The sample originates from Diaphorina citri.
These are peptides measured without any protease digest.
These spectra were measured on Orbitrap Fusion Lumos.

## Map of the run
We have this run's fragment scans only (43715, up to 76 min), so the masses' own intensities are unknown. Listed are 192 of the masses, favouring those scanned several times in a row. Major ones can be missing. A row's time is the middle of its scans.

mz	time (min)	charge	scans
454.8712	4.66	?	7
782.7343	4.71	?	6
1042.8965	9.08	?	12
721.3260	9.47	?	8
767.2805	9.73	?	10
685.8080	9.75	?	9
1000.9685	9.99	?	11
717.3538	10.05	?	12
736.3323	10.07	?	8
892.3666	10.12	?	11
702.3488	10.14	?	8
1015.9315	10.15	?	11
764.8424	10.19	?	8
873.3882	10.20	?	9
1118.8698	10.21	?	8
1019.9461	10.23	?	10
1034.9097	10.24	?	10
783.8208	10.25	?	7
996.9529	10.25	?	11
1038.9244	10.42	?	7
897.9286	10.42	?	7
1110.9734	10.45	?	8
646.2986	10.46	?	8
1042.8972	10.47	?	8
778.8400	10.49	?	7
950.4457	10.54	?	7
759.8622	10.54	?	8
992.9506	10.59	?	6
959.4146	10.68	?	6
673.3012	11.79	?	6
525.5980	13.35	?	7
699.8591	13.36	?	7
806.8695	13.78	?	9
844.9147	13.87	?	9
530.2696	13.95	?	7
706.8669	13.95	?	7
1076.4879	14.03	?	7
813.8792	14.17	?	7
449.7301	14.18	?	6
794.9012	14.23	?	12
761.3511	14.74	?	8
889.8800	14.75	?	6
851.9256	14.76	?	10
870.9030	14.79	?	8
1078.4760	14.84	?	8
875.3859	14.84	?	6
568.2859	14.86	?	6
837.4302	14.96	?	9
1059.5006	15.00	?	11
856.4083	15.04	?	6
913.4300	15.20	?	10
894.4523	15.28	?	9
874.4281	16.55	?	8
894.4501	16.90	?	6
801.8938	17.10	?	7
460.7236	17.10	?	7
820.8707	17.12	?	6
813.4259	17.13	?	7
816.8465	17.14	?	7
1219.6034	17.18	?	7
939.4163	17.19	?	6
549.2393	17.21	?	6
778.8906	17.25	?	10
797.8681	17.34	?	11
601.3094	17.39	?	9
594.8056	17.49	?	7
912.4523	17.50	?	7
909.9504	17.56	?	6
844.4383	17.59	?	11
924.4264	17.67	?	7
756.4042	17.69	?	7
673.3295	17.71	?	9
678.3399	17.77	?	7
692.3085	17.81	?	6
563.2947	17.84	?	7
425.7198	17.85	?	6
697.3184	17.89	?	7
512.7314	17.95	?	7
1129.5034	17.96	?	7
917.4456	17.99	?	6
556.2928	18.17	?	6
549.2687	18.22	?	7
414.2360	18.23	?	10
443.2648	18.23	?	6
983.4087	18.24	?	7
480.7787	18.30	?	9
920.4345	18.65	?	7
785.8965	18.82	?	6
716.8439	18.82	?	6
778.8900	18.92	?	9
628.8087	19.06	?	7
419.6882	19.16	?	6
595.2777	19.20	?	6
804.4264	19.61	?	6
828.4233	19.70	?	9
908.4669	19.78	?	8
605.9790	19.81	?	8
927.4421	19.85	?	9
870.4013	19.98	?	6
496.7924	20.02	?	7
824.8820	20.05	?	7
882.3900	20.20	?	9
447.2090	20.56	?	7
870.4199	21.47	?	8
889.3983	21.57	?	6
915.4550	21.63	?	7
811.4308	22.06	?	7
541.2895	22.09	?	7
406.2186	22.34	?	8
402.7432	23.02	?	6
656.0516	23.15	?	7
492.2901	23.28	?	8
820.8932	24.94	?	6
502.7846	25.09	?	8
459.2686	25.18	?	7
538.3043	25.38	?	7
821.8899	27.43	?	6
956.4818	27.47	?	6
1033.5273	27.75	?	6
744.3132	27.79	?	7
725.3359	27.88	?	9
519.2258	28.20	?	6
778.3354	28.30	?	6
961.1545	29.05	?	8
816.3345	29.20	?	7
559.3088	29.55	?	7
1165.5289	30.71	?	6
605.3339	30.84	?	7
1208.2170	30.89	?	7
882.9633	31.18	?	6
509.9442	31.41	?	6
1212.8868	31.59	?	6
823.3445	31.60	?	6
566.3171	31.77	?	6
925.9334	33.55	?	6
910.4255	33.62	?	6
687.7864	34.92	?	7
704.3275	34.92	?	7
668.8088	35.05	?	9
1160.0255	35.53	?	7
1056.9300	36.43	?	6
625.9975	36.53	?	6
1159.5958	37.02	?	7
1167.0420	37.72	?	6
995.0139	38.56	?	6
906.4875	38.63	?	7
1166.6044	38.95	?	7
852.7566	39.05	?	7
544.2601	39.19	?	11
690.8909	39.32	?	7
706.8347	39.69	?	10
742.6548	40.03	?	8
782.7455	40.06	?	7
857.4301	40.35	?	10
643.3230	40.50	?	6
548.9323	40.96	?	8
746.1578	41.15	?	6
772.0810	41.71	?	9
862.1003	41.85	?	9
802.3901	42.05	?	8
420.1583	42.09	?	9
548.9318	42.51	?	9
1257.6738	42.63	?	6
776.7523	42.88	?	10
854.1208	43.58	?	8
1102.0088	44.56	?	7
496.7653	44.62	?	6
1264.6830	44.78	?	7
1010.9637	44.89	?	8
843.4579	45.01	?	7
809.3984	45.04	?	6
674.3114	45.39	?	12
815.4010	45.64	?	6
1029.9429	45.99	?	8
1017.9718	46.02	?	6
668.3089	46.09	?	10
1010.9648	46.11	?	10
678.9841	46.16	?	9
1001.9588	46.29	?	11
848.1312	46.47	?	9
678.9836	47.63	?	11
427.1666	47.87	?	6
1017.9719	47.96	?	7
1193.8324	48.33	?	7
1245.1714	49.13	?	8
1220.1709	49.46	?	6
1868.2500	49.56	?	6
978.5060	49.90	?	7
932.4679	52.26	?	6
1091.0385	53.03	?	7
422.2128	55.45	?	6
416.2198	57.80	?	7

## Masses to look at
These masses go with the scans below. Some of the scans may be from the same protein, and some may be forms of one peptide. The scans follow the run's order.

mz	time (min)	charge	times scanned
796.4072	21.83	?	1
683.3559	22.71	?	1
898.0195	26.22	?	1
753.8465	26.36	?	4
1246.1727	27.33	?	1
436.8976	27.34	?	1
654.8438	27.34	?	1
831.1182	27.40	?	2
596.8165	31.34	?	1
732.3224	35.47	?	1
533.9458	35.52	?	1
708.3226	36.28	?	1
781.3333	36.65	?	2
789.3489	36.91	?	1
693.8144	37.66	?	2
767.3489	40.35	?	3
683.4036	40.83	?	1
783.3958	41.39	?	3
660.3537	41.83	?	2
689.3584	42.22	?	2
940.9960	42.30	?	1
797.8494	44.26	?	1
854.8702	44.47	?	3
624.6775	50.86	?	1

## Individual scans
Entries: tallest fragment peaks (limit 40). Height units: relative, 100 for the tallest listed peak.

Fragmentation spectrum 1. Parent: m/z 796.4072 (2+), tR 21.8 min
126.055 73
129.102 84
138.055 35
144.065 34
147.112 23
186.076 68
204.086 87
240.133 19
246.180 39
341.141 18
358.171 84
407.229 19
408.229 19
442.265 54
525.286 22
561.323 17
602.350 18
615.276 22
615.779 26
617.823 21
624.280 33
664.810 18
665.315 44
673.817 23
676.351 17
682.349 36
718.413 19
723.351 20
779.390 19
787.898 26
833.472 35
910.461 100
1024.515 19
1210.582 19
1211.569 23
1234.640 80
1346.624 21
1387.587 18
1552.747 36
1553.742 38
Rank 1: KNDPLNPHDDTVVK (high)
Source protein: DNA-directed RNA polymerase II subunit RPB1-like (LOC103520562, A0A1S3DKT0)
Assignments:
129.102	y1-H2O
147.112	y1
246.180	y2
341.141	b3-NH3
358.171	b3
561.323	y5
615.276	b11-H2O²⁺
615.779	b11-NH3²⁺
617.823	y11²⁺
624.280	b11²⁺
664.810	b12-H2O²⁺
665.315	b6-NH3
673.817	b12²⁺
676.351	y6
682.349	b6
723.351	b13²⁺
787.898	p-NH3²⁺
910.461	y8
1024.515	y9
1234.640	y11
1346.624	b12

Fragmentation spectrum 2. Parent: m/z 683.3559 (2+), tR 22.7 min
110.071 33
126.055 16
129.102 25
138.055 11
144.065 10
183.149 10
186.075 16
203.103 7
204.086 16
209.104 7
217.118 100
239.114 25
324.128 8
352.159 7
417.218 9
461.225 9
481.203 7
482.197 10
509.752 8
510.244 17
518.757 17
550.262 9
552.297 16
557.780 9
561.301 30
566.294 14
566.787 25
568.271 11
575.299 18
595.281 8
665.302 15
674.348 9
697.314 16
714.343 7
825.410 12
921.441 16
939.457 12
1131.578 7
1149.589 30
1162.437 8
Rank 1: HTETVEKNPLPT (high)
Source protein: Thymosin beta (LOC103524312, A0A1S4ES95)
Assignments:
110.071	Imm-H
217.118	y2
239.114	b2
461.225	b8-H2O²⁺
509.752	b9-H2O²⁺
510.244	b9-NH3²⁺
518.757	b9²⁺
550.262	b5-H2O
566.294	b10-H2O²⁺
566.787	b10-NH3²⁺
568.271	b5
575.299	b10²⁺
674.348	p-H2O²⁺
697.314	b6
825.410	b7
921.441	b8-H2O
939.457	b8
1131.578	b10-H2O
1149.589	b10

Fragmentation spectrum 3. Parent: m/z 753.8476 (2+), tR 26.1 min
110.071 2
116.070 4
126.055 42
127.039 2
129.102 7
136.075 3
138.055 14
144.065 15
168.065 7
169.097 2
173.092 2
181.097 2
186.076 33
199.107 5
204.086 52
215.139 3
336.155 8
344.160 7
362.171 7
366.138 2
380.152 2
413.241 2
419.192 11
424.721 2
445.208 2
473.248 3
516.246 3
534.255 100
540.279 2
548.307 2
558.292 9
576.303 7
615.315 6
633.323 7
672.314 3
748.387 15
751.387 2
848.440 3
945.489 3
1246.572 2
Rank 1: YPSGSDADVHMKSL (low)
Source protein: Neuropeptide PDF (A0A2U9PFS5), if the peptide is right
Assignments:
110.071	Imm-H
136.075	Imm-Y
672.314	y13²⁺
1246.572	y12

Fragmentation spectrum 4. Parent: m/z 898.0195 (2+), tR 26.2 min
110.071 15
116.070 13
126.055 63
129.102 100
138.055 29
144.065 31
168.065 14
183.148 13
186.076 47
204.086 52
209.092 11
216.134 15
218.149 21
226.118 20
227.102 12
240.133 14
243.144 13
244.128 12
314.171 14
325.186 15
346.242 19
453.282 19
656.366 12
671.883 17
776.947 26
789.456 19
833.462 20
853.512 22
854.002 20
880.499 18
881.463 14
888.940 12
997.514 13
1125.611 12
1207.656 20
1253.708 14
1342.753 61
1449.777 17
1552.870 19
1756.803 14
Rank 1: KNPLPTKEAIDLEKKA (fairly high)
Source protein: Thymosin beta (LOC103524312, A0A1S4ES95)
Assignments:
218.149	y2
226.118	b2-NH3
243.144	b2
314.171	internal EAI
325.186	internal NPL
346.242	y3
453.282	b4
671.883	y12²⁺
776.947	y14²⁺
789.456	b14²⁺
853.512	b15²⁺
1207.656	b11
1342.753	y12
1449.777	b13
1552.870	y14

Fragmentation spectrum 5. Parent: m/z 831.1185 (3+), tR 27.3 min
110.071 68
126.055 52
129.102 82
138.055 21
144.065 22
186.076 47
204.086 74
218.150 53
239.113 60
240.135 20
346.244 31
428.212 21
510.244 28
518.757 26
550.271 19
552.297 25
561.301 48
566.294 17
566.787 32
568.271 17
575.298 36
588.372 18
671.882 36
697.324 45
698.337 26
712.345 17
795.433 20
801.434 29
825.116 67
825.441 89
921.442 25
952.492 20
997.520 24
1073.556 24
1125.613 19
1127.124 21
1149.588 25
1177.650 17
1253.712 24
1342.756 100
Relative to scan 4, the neutral mass is about 696.31 Da heavier. Recurring here: that scan's y2, y3, y12 and y12²⁺. Shifted by that mass: that scan's b4 to 1149.588 (b10 here).
Rank 1: HTETVEKNPLPTKEAIDLEKKA (fairly high)
Source protein: Thymosin beta (LOC103524312, A0A1S4ES95)
Assignments:
110.071	Imm-H
218.150	y2
239.113	b2
346.244	y3
510.244	b9-NH3²⁺
518.757	b9²⁺
566.294	b10-H2O²⁺
566.787	b10-NH3²⁺
568.271	b5
575.298	b10²⁺
588.372	y5
671.882	y12²⁺
825.116	p-H2O³⁺
825.441	p-NH3³⁺
921.442	b8-H2O
952.492	b17²⁺
1073.556	b19²⁺
1127.124	y20²⁺
1149.588	b10
1177.650	y21²⁺
1342.756	y12

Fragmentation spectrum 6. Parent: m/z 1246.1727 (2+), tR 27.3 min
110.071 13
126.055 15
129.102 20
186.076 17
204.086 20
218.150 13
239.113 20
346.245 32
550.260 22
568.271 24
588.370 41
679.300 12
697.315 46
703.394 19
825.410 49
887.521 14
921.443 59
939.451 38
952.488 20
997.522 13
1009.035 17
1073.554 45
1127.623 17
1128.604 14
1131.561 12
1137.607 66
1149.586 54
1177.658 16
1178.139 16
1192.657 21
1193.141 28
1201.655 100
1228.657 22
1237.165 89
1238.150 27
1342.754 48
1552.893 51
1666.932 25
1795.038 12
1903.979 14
Same neutral mass as scan 5, in a different charge state and at about the same time. Shared peaks include scan 5's b10, b17²⁺, b19²⁺, y2, y3, y5, y12 and y21²⁺.
Rank 1: HTETVEKNPLPTKEAIDLEKKA (high)
Source protein: Thymosin beta (LOC103524312, A0A1S4ES95)
Assignments:
110.071	Imm-H
218.150	y2
239.113	b2
346.245	y3
550.260	b5-H2O
568.271	b5
588.370	y5
679.300	b6-H2O
697.315	b6
703.394	y6
825.410	b7
887.521	y8
921.443	b8-H2O
939.451	b8
952.488	b17²⁺
1009.035	b18²⁺
1073.554	b19²⁺
1127.623	y10-NH3
1128.604	b20-H2O²⁺
1137.607	b20²⁺
1149.586	b10
1177.658	y21²⁺
1192.657	b21-H2O²⁺
1193.141	b21-NH3²⁺
1201.655	b21²⁺
1237.165	p-H2O²⁺
1342.754	y12
1552.893	y14
1666.932	y15
1795.038	y16
1903.979	b17

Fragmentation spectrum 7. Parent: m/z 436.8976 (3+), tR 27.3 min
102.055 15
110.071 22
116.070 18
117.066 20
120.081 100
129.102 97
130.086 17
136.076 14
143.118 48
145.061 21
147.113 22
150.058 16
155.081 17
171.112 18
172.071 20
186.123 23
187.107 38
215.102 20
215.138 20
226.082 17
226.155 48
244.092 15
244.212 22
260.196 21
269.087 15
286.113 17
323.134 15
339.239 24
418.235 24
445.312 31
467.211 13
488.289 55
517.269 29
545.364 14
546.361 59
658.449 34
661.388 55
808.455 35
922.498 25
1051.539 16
Rank 1: SGIENFDTGKLK (high)
Source protein: Thymosin beta (LOC103524312, A0A1S4ES95)
Assignments:
102.055	Imm-E
117.066	a2
120.081	Imm-F
129.102	y1-H2O
130.086	y1-NH3
145.061	b2
147.113	y1
260.196	y2
445.312	y4
517.269	y9-H2O²⁺
546.361	y5
661.388	y6
808.455	y7
922.498	y8
1051.539	y9

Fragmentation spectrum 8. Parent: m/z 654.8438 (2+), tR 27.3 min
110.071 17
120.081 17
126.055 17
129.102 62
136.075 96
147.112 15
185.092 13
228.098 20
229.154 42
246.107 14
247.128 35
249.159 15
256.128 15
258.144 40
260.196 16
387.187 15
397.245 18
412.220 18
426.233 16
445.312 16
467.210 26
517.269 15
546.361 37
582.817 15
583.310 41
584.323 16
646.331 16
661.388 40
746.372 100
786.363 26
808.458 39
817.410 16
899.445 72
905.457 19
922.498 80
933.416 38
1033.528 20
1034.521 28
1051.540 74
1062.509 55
The same neutral mass as scan 7, at another charge and at about the same time. Shared peaks include scan 7's y1, y2, y4, y5, y6, y7, y8 and y9.
Rank 1: SGIENFDTGKLK (high)
Source protein: Thymosin beta (LOC103524312, A0A1S4ES95)
Assignments:
120.081	Imm-F
129.102	y1-H2O
147.112	y1
258.144	b3
260.196	y2
387.187	b4
445.312	y4
517.269	y9-H2O²⁺
546.361	y5
582.817	y10²⁺
646.331	p-NH3²⁺
661.388	y6
808.458	y7
922.498	y8
1033.528	y9-H2O
1034.521	y9-NH3
1051.540	y9

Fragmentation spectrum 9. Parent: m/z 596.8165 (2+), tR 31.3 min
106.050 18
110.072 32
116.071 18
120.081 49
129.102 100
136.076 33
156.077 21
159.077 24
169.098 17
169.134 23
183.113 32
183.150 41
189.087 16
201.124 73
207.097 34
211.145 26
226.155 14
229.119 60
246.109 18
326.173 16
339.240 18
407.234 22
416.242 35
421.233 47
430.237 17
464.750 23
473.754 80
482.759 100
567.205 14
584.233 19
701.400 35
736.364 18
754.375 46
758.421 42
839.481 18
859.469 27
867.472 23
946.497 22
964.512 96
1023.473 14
Rank 1: LDPLKGGTFGTS (fairly high)
Source protein: Neuropeptide PDF (A0A2U9PFS5)
Assignments:
106.050	y1
120.081	Imm-F
159.077	internal GT
183.150	internal PL-CO
189.087	y2-H2O
201.124	a2
207.097	y2
211.145	internal PL
229.119	b2
246.109	y3-H2O
326.173	b3
339.240	internal PLK
473.754	y10-H2O²⁺
482.759	y10²⁺
736.364	y8-H2O
754.375	y8
946.497	y10-H2O
964.512	y10

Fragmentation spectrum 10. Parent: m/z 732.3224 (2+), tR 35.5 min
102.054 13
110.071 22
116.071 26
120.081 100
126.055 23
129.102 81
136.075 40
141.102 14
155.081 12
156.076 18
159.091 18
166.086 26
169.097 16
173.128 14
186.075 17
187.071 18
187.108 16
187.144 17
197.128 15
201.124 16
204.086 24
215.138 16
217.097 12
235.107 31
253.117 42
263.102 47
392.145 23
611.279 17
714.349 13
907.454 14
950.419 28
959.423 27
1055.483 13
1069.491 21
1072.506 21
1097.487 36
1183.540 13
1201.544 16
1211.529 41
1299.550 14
Rank 1: FDEIDRSSFNSF (high)
Source protein: Neuropeptide PDF (A0A2U9PFS5)
Assignments:
102.054	Imm-E
120.081	Imm-F
166.086	y1
235.107	a2
253.117	y2
263.102	b2
392.145	b3
950.419	b8
959.423	y8
1055.483	y9-NH3
1069.491	a9
1072.506	y9
1097.487	b9
1183.540	y10-H2O
1201.544	y10
1211.529	b10
1299.550	y11-NH3

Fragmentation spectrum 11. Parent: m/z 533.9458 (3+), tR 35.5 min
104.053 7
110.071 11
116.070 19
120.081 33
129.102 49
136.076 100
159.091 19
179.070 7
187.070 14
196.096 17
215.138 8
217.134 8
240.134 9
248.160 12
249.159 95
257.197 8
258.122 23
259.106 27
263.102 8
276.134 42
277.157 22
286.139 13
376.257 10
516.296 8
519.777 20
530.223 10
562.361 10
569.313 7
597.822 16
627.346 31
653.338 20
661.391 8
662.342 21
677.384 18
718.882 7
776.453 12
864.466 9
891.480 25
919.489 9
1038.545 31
Rank 1: YLEGVFDVDSVKKT (high)
Source protein: Uncharacterized protein LOC103510457 isoform X1 (LOC103510457, A0A1S4ECX3)
Assignments:
116.070	y2-NH3²⁺
120.081	Imm-F
136.076	Imm-Y
187.070	internal EG
248.160	y2
249.159	a2
257.197	internal KK
263.102	internal FD
277.157	b2
286.139	internal EGV
376.257	y3
519.777	y9²⁺
562.361	y5
569.313	y10²⁺
597.822	y11²⁺
653.338	y12-H2O²⁺
662.342	y12²⁺
677.384	y6
718.882	y13²⁺
776.453	y7
891.480	y8
1038.545	y9

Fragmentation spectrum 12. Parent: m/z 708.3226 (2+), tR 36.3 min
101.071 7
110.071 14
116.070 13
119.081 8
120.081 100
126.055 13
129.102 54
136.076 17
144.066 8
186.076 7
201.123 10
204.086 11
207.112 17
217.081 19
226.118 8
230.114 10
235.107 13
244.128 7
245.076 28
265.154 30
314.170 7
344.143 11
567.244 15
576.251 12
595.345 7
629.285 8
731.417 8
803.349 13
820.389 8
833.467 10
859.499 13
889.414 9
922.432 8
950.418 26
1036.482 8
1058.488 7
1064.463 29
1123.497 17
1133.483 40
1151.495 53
Rank 1: DEIDRSSFNSFV (high)
Source protein: Neuropeptide PDF (A0A2U9PFS5)
Assignments:
120.081	Imm-F
207.112	internal SF-CO
217.081	a2
235.107	internal SF
245.076	b2
265.154	y2
567.244	b10-H2O²⁺
576.251	b10²⁺
629.285	b5
803.349	b7
950.418	b8
1058.488	y9
1064.463	b9
1123.497	a10
1133.483	b10-H2O
1151.495	b10

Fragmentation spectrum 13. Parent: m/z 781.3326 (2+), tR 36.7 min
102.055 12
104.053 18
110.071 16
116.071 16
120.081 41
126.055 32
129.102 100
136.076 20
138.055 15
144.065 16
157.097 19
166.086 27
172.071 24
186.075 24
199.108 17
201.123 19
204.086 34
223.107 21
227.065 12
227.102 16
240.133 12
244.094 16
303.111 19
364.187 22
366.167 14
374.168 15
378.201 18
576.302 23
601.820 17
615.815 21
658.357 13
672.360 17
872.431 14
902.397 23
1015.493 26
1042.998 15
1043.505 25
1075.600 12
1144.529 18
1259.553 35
Rank 1: NGMDEIDRSSFSGF (high)
Source protein: Neuropeptide PDF (A0A2U9PFS5)
Assignments:
102.055	Imm-E
104.053	Imm-M
120.081	Imm-F
166.086	y1
172.071	b2
223.107	y2
303.111	b3
902.397	y8
1015.493	y9
1144.529	y10
1259.553	y11

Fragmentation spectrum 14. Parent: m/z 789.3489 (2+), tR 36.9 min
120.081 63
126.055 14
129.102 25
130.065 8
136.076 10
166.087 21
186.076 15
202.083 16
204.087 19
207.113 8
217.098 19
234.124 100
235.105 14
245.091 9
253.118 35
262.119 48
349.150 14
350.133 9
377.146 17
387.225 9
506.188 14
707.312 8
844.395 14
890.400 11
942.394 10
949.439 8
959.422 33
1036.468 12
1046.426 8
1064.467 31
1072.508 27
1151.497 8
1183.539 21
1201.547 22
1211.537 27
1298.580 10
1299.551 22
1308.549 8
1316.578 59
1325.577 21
Relative to scan 10, the neutral mass is about 114.05 Da heavier. The peaks in common include that scan's y1, y2, y8, y9 and y10. Moved by the same mass: that scan's b2 to 377.146 (b3 here), b3 to 506.188 (b4 here), b8 to 1064.467 (b9 here), b9 to 1211.537 (b10 here), b10 to 1325.577 (b11 here).
Rank 1: NFDEIDRSSFNSF (high)
Source protein: Neuropeptide PDF (A0A2U9PFS5)
Assignments:
120.081	Imm-F
166.087	y1
202.083	internal NS
234.124	a2
235.105	y2-H2O
245.091	b2-NH3
253.118	y2
262.119	b2
349.150	a3
350.133	y3-NH3
377.146	b3
506.188	b4
844.395	y7
890.400	b7
942.394	y8-NH3
959.422	y8
1036.468	a9
1064.467	b9
1072.508	y9
1183.539	y10-H2O
1201.547	y10
1211.537	b10
1299.551	y11-NH3
1308.549	b11-NH3
1316.578	y11
1325.577	b11

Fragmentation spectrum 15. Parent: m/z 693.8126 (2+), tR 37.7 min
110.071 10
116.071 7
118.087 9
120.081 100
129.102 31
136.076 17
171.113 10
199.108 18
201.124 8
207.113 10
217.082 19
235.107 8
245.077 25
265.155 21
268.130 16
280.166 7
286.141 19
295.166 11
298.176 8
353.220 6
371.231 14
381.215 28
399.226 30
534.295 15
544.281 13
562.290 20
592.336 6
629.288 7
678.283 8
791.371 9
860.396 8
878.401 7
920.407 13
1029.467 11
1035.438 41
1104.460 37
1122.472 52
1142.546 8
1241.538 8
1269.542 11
Rank 1: DEIDRSGFDSFV (high)
Source protein: Neuropeptide PDF (A0A2U9PFS5)
Assignments:
118.087	y1
120.081	Imm-F
207.113	internal SF-CO
217.082	a2
235.107	internal SF
245.077	b2
265.155	y2
629.288	b5
920.407	b8
1029.467	y9
1035.438	b9
1104.460	b10-H2O
1122.472	b10
1142.546	y10
1241.538	a11
1269.542	b11

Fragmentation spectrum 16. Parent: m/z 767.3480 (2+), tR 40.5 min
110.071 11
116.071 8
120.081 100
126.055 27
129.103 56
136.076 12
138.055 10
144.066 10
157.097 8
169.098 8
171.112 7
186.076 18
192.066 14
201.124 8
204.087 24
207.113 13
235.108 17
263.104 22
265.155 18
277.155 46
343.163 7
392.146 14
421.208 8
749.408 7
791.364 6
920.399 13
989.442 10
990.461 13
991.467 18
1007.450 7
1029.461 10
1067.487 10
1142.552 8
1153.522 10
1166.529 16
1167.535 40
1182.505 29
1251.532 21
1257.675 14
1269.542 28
Against scan 15, this peptide measures about 147.07 Da heavier. Recurring here: that scan's y2, y9 and y10. Shifted by that mass: that scan's b2 to 392.146 (b3 here), b8 to 1067.487 (b9 here), b9 to 1182.505 (b10 here), b10 to 1269.542 (b11 here).
Rank 1: FDEIDRSGFDSFV (high)
Source protein: Neuropeptide PDF (A0A2U9PFS5)
Assignments:
120.081	Imm-F
235.108	a2
263.104	b2
265.155	y2
392.146	b3
1029.461	y9
1067.487	b9
1142.552	y10
1182.505	b10
1251.532	b11-H2O
1269.542	b11

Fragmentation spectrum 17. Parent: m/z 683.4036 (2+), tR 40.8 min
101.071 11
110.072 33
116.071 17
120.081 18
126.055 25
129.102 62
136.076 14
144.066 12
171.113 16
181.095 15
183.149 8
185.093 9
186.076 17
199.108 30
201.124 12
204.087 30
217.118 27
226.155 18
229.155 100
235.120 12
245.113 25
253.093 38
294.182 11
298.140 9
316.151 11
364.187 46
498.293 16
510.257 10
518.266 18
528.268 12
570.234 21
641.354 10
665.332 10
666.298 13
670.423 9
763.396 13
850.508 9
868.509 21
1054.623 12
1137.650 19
Rank 1: PTISEIKVPTAPL (high)
Source protein: Required for meiotic nuclear division protein 1 homolog (LOC113469867, A0A3Q0J5G2)
Assignments:
171.113	a2
181.095	b2-H2O
199.108	b2
229.155	y2
294.182	b3-H2O
498.293	y5
510.257	b5-H2O
528.268	b5
641.354	b6
850.508	b8-H2O
868.509	b8
1054.623	y10
1137.650	b11

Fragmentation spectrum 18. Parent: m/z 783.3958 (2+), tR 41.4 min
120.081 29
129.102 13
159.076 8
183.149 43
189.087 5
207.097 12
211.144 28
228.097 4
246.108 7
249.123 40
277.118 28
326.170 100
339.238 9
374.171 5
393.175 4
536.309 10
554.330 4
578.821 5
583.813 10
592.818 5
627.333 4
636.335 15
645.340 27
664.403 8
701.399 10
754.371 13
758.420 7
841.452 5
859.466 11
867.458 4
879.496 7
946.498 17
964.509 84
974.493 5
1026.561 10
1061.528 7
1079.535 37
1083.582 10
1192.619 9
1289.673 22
Against scan 9, this peptide measures about 373.16 Da heavier. Recurring here: that scan's y2, y8 and y10.
Rank 1: FEPLDPLKGGTFGTS (high)
Source protein: Neuropeptide PDF (A0A2U9PFS5)
Assignments:
120.081	Imm-F
159.076	internal GT
183.149	internal PL-CO
189.087	y2-H2O
207.097	y2
211.144	internal PL
246.108	y3-H2O
249.123	a2
277.118	b2
326.170	internal PLD
339.238	internal PLK
374.171	b3
393.175	y4-H2O
536.309	internal PLDPL
554.330	internal PLKGGT
636.335	y13-H2O²⁺
645.340	y13²⁺
664.403	internal PLDPLK
754.371	y8
867.458	y9
946.498	y10-H2O
964.509	y10
1061.528	y11-H2O
1079.535	y11
1192.619	y12
1289.673	y13

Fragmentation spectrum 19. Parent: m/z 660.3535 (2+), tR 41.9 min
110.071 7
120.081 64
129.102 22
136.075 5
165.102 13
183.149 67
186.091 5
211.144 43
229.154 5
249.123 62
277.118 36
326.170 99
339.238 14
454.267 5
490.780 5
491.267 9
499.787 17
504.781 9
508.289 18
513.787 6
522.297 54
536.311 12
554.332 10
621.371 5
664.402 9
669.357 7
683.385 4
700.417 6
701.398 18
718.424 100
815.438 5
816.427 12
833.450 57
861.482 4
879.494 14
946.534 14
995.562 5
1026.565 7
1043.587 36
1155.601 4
Against scan 18, the neutral mass is about 246.08 Da lighter. Shared peaks include that scan's b2. Moved by the same mass: scan 18's y8 to 508.289 (y5 here), y9 to 621.371 (y6 here), y10 to 718.424 (y7 here), y11 to 833.450 (y8 here), y12 to 946.534 (y9 here).
Rank 1: FEPLDPLKGGTF-[-0.9840] (high)
Source protein: Neuropeptide PDF (A0A2U9PFS5)
Assignments:
120.081	Imm-F
165.102	y1
183.149	internal PL-CO
211.144	internal PL
249.123	a2
277.118	b2
326.170	internal PLD
339.238	internal PLK
454.267	internal DPLK
508.289	y5
513.787	y10-NH3²⁺
522.297	y10²⁺
536.311	internal PLDPL
554.332	internal PLKGGT
621.371	y6
664.402	internal PLDPLK
700.417	y7-H2O
701.398	y7-NH3
718.424	y7
815.438	y8-H2O
816.427	y8-NH3
833.450	y8
946.534	y9
1026.565	y10-NH3
1043.587	y10
1155.601	b11

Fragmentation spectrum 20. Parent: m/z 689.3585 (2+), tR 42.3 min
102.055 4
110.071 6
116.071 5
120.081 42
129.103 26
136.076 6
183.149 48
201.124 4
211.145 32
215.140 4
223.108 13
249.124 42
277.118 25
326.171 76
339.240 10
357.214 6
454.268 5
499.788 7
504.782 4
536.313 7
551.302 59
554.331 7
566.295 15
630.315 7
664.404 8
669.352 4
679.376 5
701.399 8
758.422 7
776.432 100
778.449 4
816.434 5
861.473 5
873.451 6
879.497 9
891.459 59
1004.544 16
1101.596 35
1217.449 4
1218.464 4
Compared with scan 18, this peptide measures about 188.07 Da lighter. Recurring here: that scan's b2. Shifted by that mass: scan 18's y8 to 566.295 (y6 here), y9 to 679.376 (y7 here), y10 to 776.432 (y8 here), y11 to 891.459 (y9 here), y12 to 1004.544 (y10 here).
Rank 1: FEPLDPLKGGTFG (high)
Source protein: Neuropeptide PDF (A0A2U9PFS5)
Assignments:
102.055	Imm-E
120.081	Imm-F
183.149	internal PL-CO
211.145	internal PL
223.108	y2
249.124	a2
277.118	b2
326.171	internal PLD
339.240	internal PLK
454.268	internal DPLK
551.302	y11²⁺
554.331	internal PLKGGT
566.295	y6
664.404	internal PLDPLK
679.376	y7
758.422	y8-H2O
776.432	y8
873.451	y9-H2O
891.459	y9
1004.544	y10
1101.596	y11

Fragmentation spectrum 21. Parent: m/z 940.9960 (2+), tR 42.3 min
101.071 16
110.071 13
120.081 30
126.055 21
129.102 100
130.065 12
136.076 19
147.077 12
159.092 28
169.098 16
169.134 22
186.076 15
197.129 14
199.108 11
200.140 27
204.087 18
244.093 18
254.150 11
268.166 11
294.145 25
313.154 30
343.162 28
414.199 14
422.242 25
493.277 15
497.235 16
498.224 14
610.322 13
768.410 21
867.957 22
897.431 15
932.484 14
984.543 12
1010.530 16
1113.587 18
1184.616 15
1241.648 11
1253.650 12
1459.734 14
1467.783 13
Rank 1: VDQATLDKLEAGFAKFQ (high)
Source protein: arginine kinase (LOC103508767, A0A3Q0J1H2)
Assignments:
101.071	Imm-Q
120.081	Imm-F
147.077	y1
200.140	internal AK
244.093	internal DQ
294.145	y2
343.162	b3
414.199	b4
422.242	y3
493.277	y4
497.235	b5-H2O
498.224	b5-NH3
610.322	b6-H2O
768.410	y7
867.957	b16²⁺
932.484	p-NH3²⁺
984.543	b9
1010.530	y9
1113.587	b10
1184.616	b11
1241.648	b12
1253.650	y11
1459.734	b14
1467.783	y13

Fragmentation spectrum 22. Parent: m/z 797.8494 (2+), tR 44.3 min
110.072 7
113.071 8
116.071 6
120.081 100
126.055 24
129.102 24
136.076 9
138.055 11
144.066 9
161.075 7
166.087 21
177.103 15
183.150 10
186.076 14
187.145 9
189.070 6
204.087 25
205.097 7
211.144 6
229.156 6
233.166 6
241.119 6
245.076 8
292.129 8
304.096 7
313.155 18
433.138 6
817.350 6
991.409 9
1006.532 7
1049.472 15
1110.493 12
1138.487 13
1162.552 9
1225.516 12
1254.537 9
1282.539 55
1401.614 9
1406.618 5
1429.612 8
Rank 1: GMDEIDRSSFSGFF (high)
Source protein: Neuropeptide PDF (A0A2U9PFS5)
Assignments:
120.081	Imm-F
161.075	a2
166.087	y1
177.103	internal GF-CO
189.070	b2
205.097	internal GF
245.076	internal DE
292.129	internal FSG
304.096	b3
313.155	y2
433.138	b4
817.350	b7
991.409	b9
1049.472	y9
1110.493	a10
1138.487	b10
1162.552	y10
1225.516	b11
1254.537	a12
1282.539	b12
1401.614	a13
1406.618	y12
1429.612	b13

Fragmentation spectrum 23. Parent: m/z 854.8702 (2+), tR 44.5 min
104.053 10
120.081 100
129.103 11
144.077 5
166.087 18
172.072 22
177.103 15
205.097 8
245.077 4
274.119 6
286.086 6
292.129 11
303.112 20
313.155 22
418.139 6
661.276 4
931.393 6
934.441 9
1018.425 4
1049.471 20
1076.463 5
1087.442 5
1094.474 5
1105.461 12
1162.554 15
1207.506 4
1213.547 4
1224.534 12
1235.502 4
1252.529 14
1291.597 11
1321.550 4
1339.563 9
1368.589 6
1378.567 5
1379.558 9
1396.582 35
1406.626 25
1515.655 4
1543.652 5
Against scan 22, this peptide measures about 114.04 Da heavier. Shared peaks include scan 22's y1, y2, y9, y10 and y12. Shifted by that mass: that scan's b2 to 303.112 (b3 here), b3 to 418.139 (b4 here), b7 to 931.393 (b8 here), b9 to 1105.461 (b10 here), b10 to 1252.529 (b11 here).
Rank 1: NGMDEIDRSSFSGFF (high)
Source protein: Neuropeptide PDF (A0A2U9PFS5)
Assignments:
104.053	Imm-M
120.081	Imm-F
144.077	a2
166.087	y1
172.072	b2
177.103	internal GF-CO
205.097	internal GF
245.077	internal DE
274.119	internal FSG-H2O
286.086	b3-NH3
292.129	internal FSG
303.112	b3
313.155	y2
418.139	b4
661.276	b12-H2O²⁺
931.393	b8
934.441	y8
1018.425	b9
1049.471	y9
1087.442	b10-H2O
1105.461	b10
1162.554	y10
1224.534	a11
1235.502	b11-NH3
1252.529	b11
1291.597	y11
1321.550	b12-H2O
1339.563	b12
1368.589	a13
1378.567	b13-H2O
1379.558	b13-NH3
1396.582	b13
1406.626	y12
1515.655	a14
1543.652	b14

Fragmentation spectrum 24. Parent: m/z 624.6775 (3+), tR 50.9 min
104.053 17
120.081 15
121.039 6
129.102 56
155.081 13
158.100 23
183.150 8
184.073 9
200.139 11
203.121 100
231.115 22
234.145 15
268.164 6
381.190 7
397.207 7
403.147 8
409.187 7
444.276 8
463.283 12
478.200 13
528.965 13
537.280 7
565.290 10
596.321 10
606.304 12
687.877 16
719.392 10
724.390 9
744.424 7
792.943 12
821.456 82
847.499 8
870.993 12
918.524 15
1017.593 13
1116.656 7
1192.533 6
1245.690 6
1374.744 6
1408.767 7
Rank 1: MVGPIEEVVAKAETLAKS (high)
Source protein: ATP synthase subunit beta (LOC103512041, A0A3Q0J398)
Assignments:
104.053	Imm-M
155.081	internal GP
200.139	internal AK
203.121	a2
231.115	b2
234.145	y2
268.164	internal GPI
397.207	internal GPIE
528.965	y15³⁺
687.877	y13²⁺
719.392	y7
744.424	y14²⁺
792.943	y15²⁺
821.456	y16²⁺
870.993	y17²⁺
918.524	y9
1017.593	y10
1116.656	y11
1374.744	y13

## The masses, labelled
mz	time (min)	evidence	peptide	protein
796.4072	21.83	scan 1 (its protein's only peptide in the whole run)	KNDPLNPHDDTVVK	DNA-directed RNA polymerase II subunit RPB1-like (A0A1S3DKT0) (rests on one peptide)
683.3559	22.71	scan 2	HTETVEKNPLPT	Thymosin beta (A0A1S4ES95)
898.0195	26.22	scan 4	KNPLPTKEAIDLEKKA	Thymosin beta (A0A1S4ES95)
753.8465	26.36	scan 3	YPSGSDADVHMKSL (uncertain)	Neuropeptide PDF (A0A2U9PFS5), if the peptide is right
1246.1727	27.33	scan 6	HTETVEKNPLPTKEAIDLEKKA	Thymosin beta (A0A1S4ES95)
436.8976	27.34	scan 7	SGIENFDTGKLK	Thymosin beta (A0A1S4ES95)
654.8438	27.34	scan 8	SGIENFDTGKLK	Thymosin beta (A0A1S4ES95)
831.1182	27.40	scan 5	HTETVEKNPLPTKEAIDLEKKA	Thymosin beta (A0A1S4ES95)
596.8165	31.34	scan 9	LDPLKGGTFGTS	Neuropeptide PDF (A0A2U9PFS5)
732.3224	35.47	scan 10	FDEIDRSSFNSF	Neuropeptide PDF (A0A2U9PFS5)
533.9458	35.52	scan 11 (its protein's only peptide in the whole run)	YLEGVFDVDSVKKT	Uncharacterized protein LOC103510457 isoform X1 (A0A1S4ECX3) (rests on one peptide)
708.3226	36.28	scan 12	DEIDRSSFNSFV	Neuropeptide PDF (A0A2U9PFS5)
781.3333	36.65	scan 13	NGMDEIDRSSFSGF	Neuropeptide PDF (A0A2U9PFS5)
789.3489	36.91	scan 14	NFDEIDRSSFNSF	Neuropeptide PDF (A0A2U9PFS5)
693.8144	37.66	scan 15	DEIDRSGFDSFV	Neuropeptide PDF (A0A2U9PFS5)
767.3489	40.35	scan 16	FDEIDRSGFDSFV	Neuropeptide PDF (A0A2U9PFS5)
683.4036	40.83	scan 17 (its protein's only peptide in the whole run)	PTISEIKVPTAPL	Required for meiotic nuclear division protein 1 homolog (A0A3Q0J5G2) (rests on one peptide)
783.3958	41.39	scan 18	FEPLDPLKGGTFGTS	Neuropeptide PDF (A0A2U9PFS5)
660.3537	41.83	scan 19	FEPLDPLKGGTF-[-0.9840]	Neuropeptide PDF (A0A2U9PFS5)
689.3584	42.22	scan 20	FEPLDPLKGGTFG	Neuropeptide PDF (A0A2U9PFS5)
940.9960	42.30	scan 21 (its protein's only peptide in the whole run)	VDQATLDKLEAGFAKFQ	arginine kinase (A0A3Q0J1H2) (rests on one peptide)
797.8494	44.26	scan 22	GMDEIDRSSFSGFF	Neuropeptide PDF (A0A2U9PFS5)
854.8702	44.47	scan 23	NGMDEIDRSSFSGFF	Neuropeptide PDF (A0A2U9PFS5)
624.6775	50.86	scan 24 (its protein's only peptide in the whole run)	MVGPIEEVVAKAETLAKS	ATP synthase subunit beta (A0A3Q0J398) (rests on one peptide)

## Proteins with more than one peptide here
- Scans 2, 4, 5, 6, 7 and 8: 4 peptides of Thymosin beta (LOC103524312, A0A1S4ES95). These scans cover residues 74-107 of its 107 residues.
- Scans 9, 10, 12, 13, 14, 15, 16, 18, 19, 20, 22 and 23: 12 peptides of Neuropeptide PDF (A0A2U9PFS5). These scans cover residues 87-101, 104-118, 123-135 and 138-151 of its 164 residues. Scan 3 may belong here too.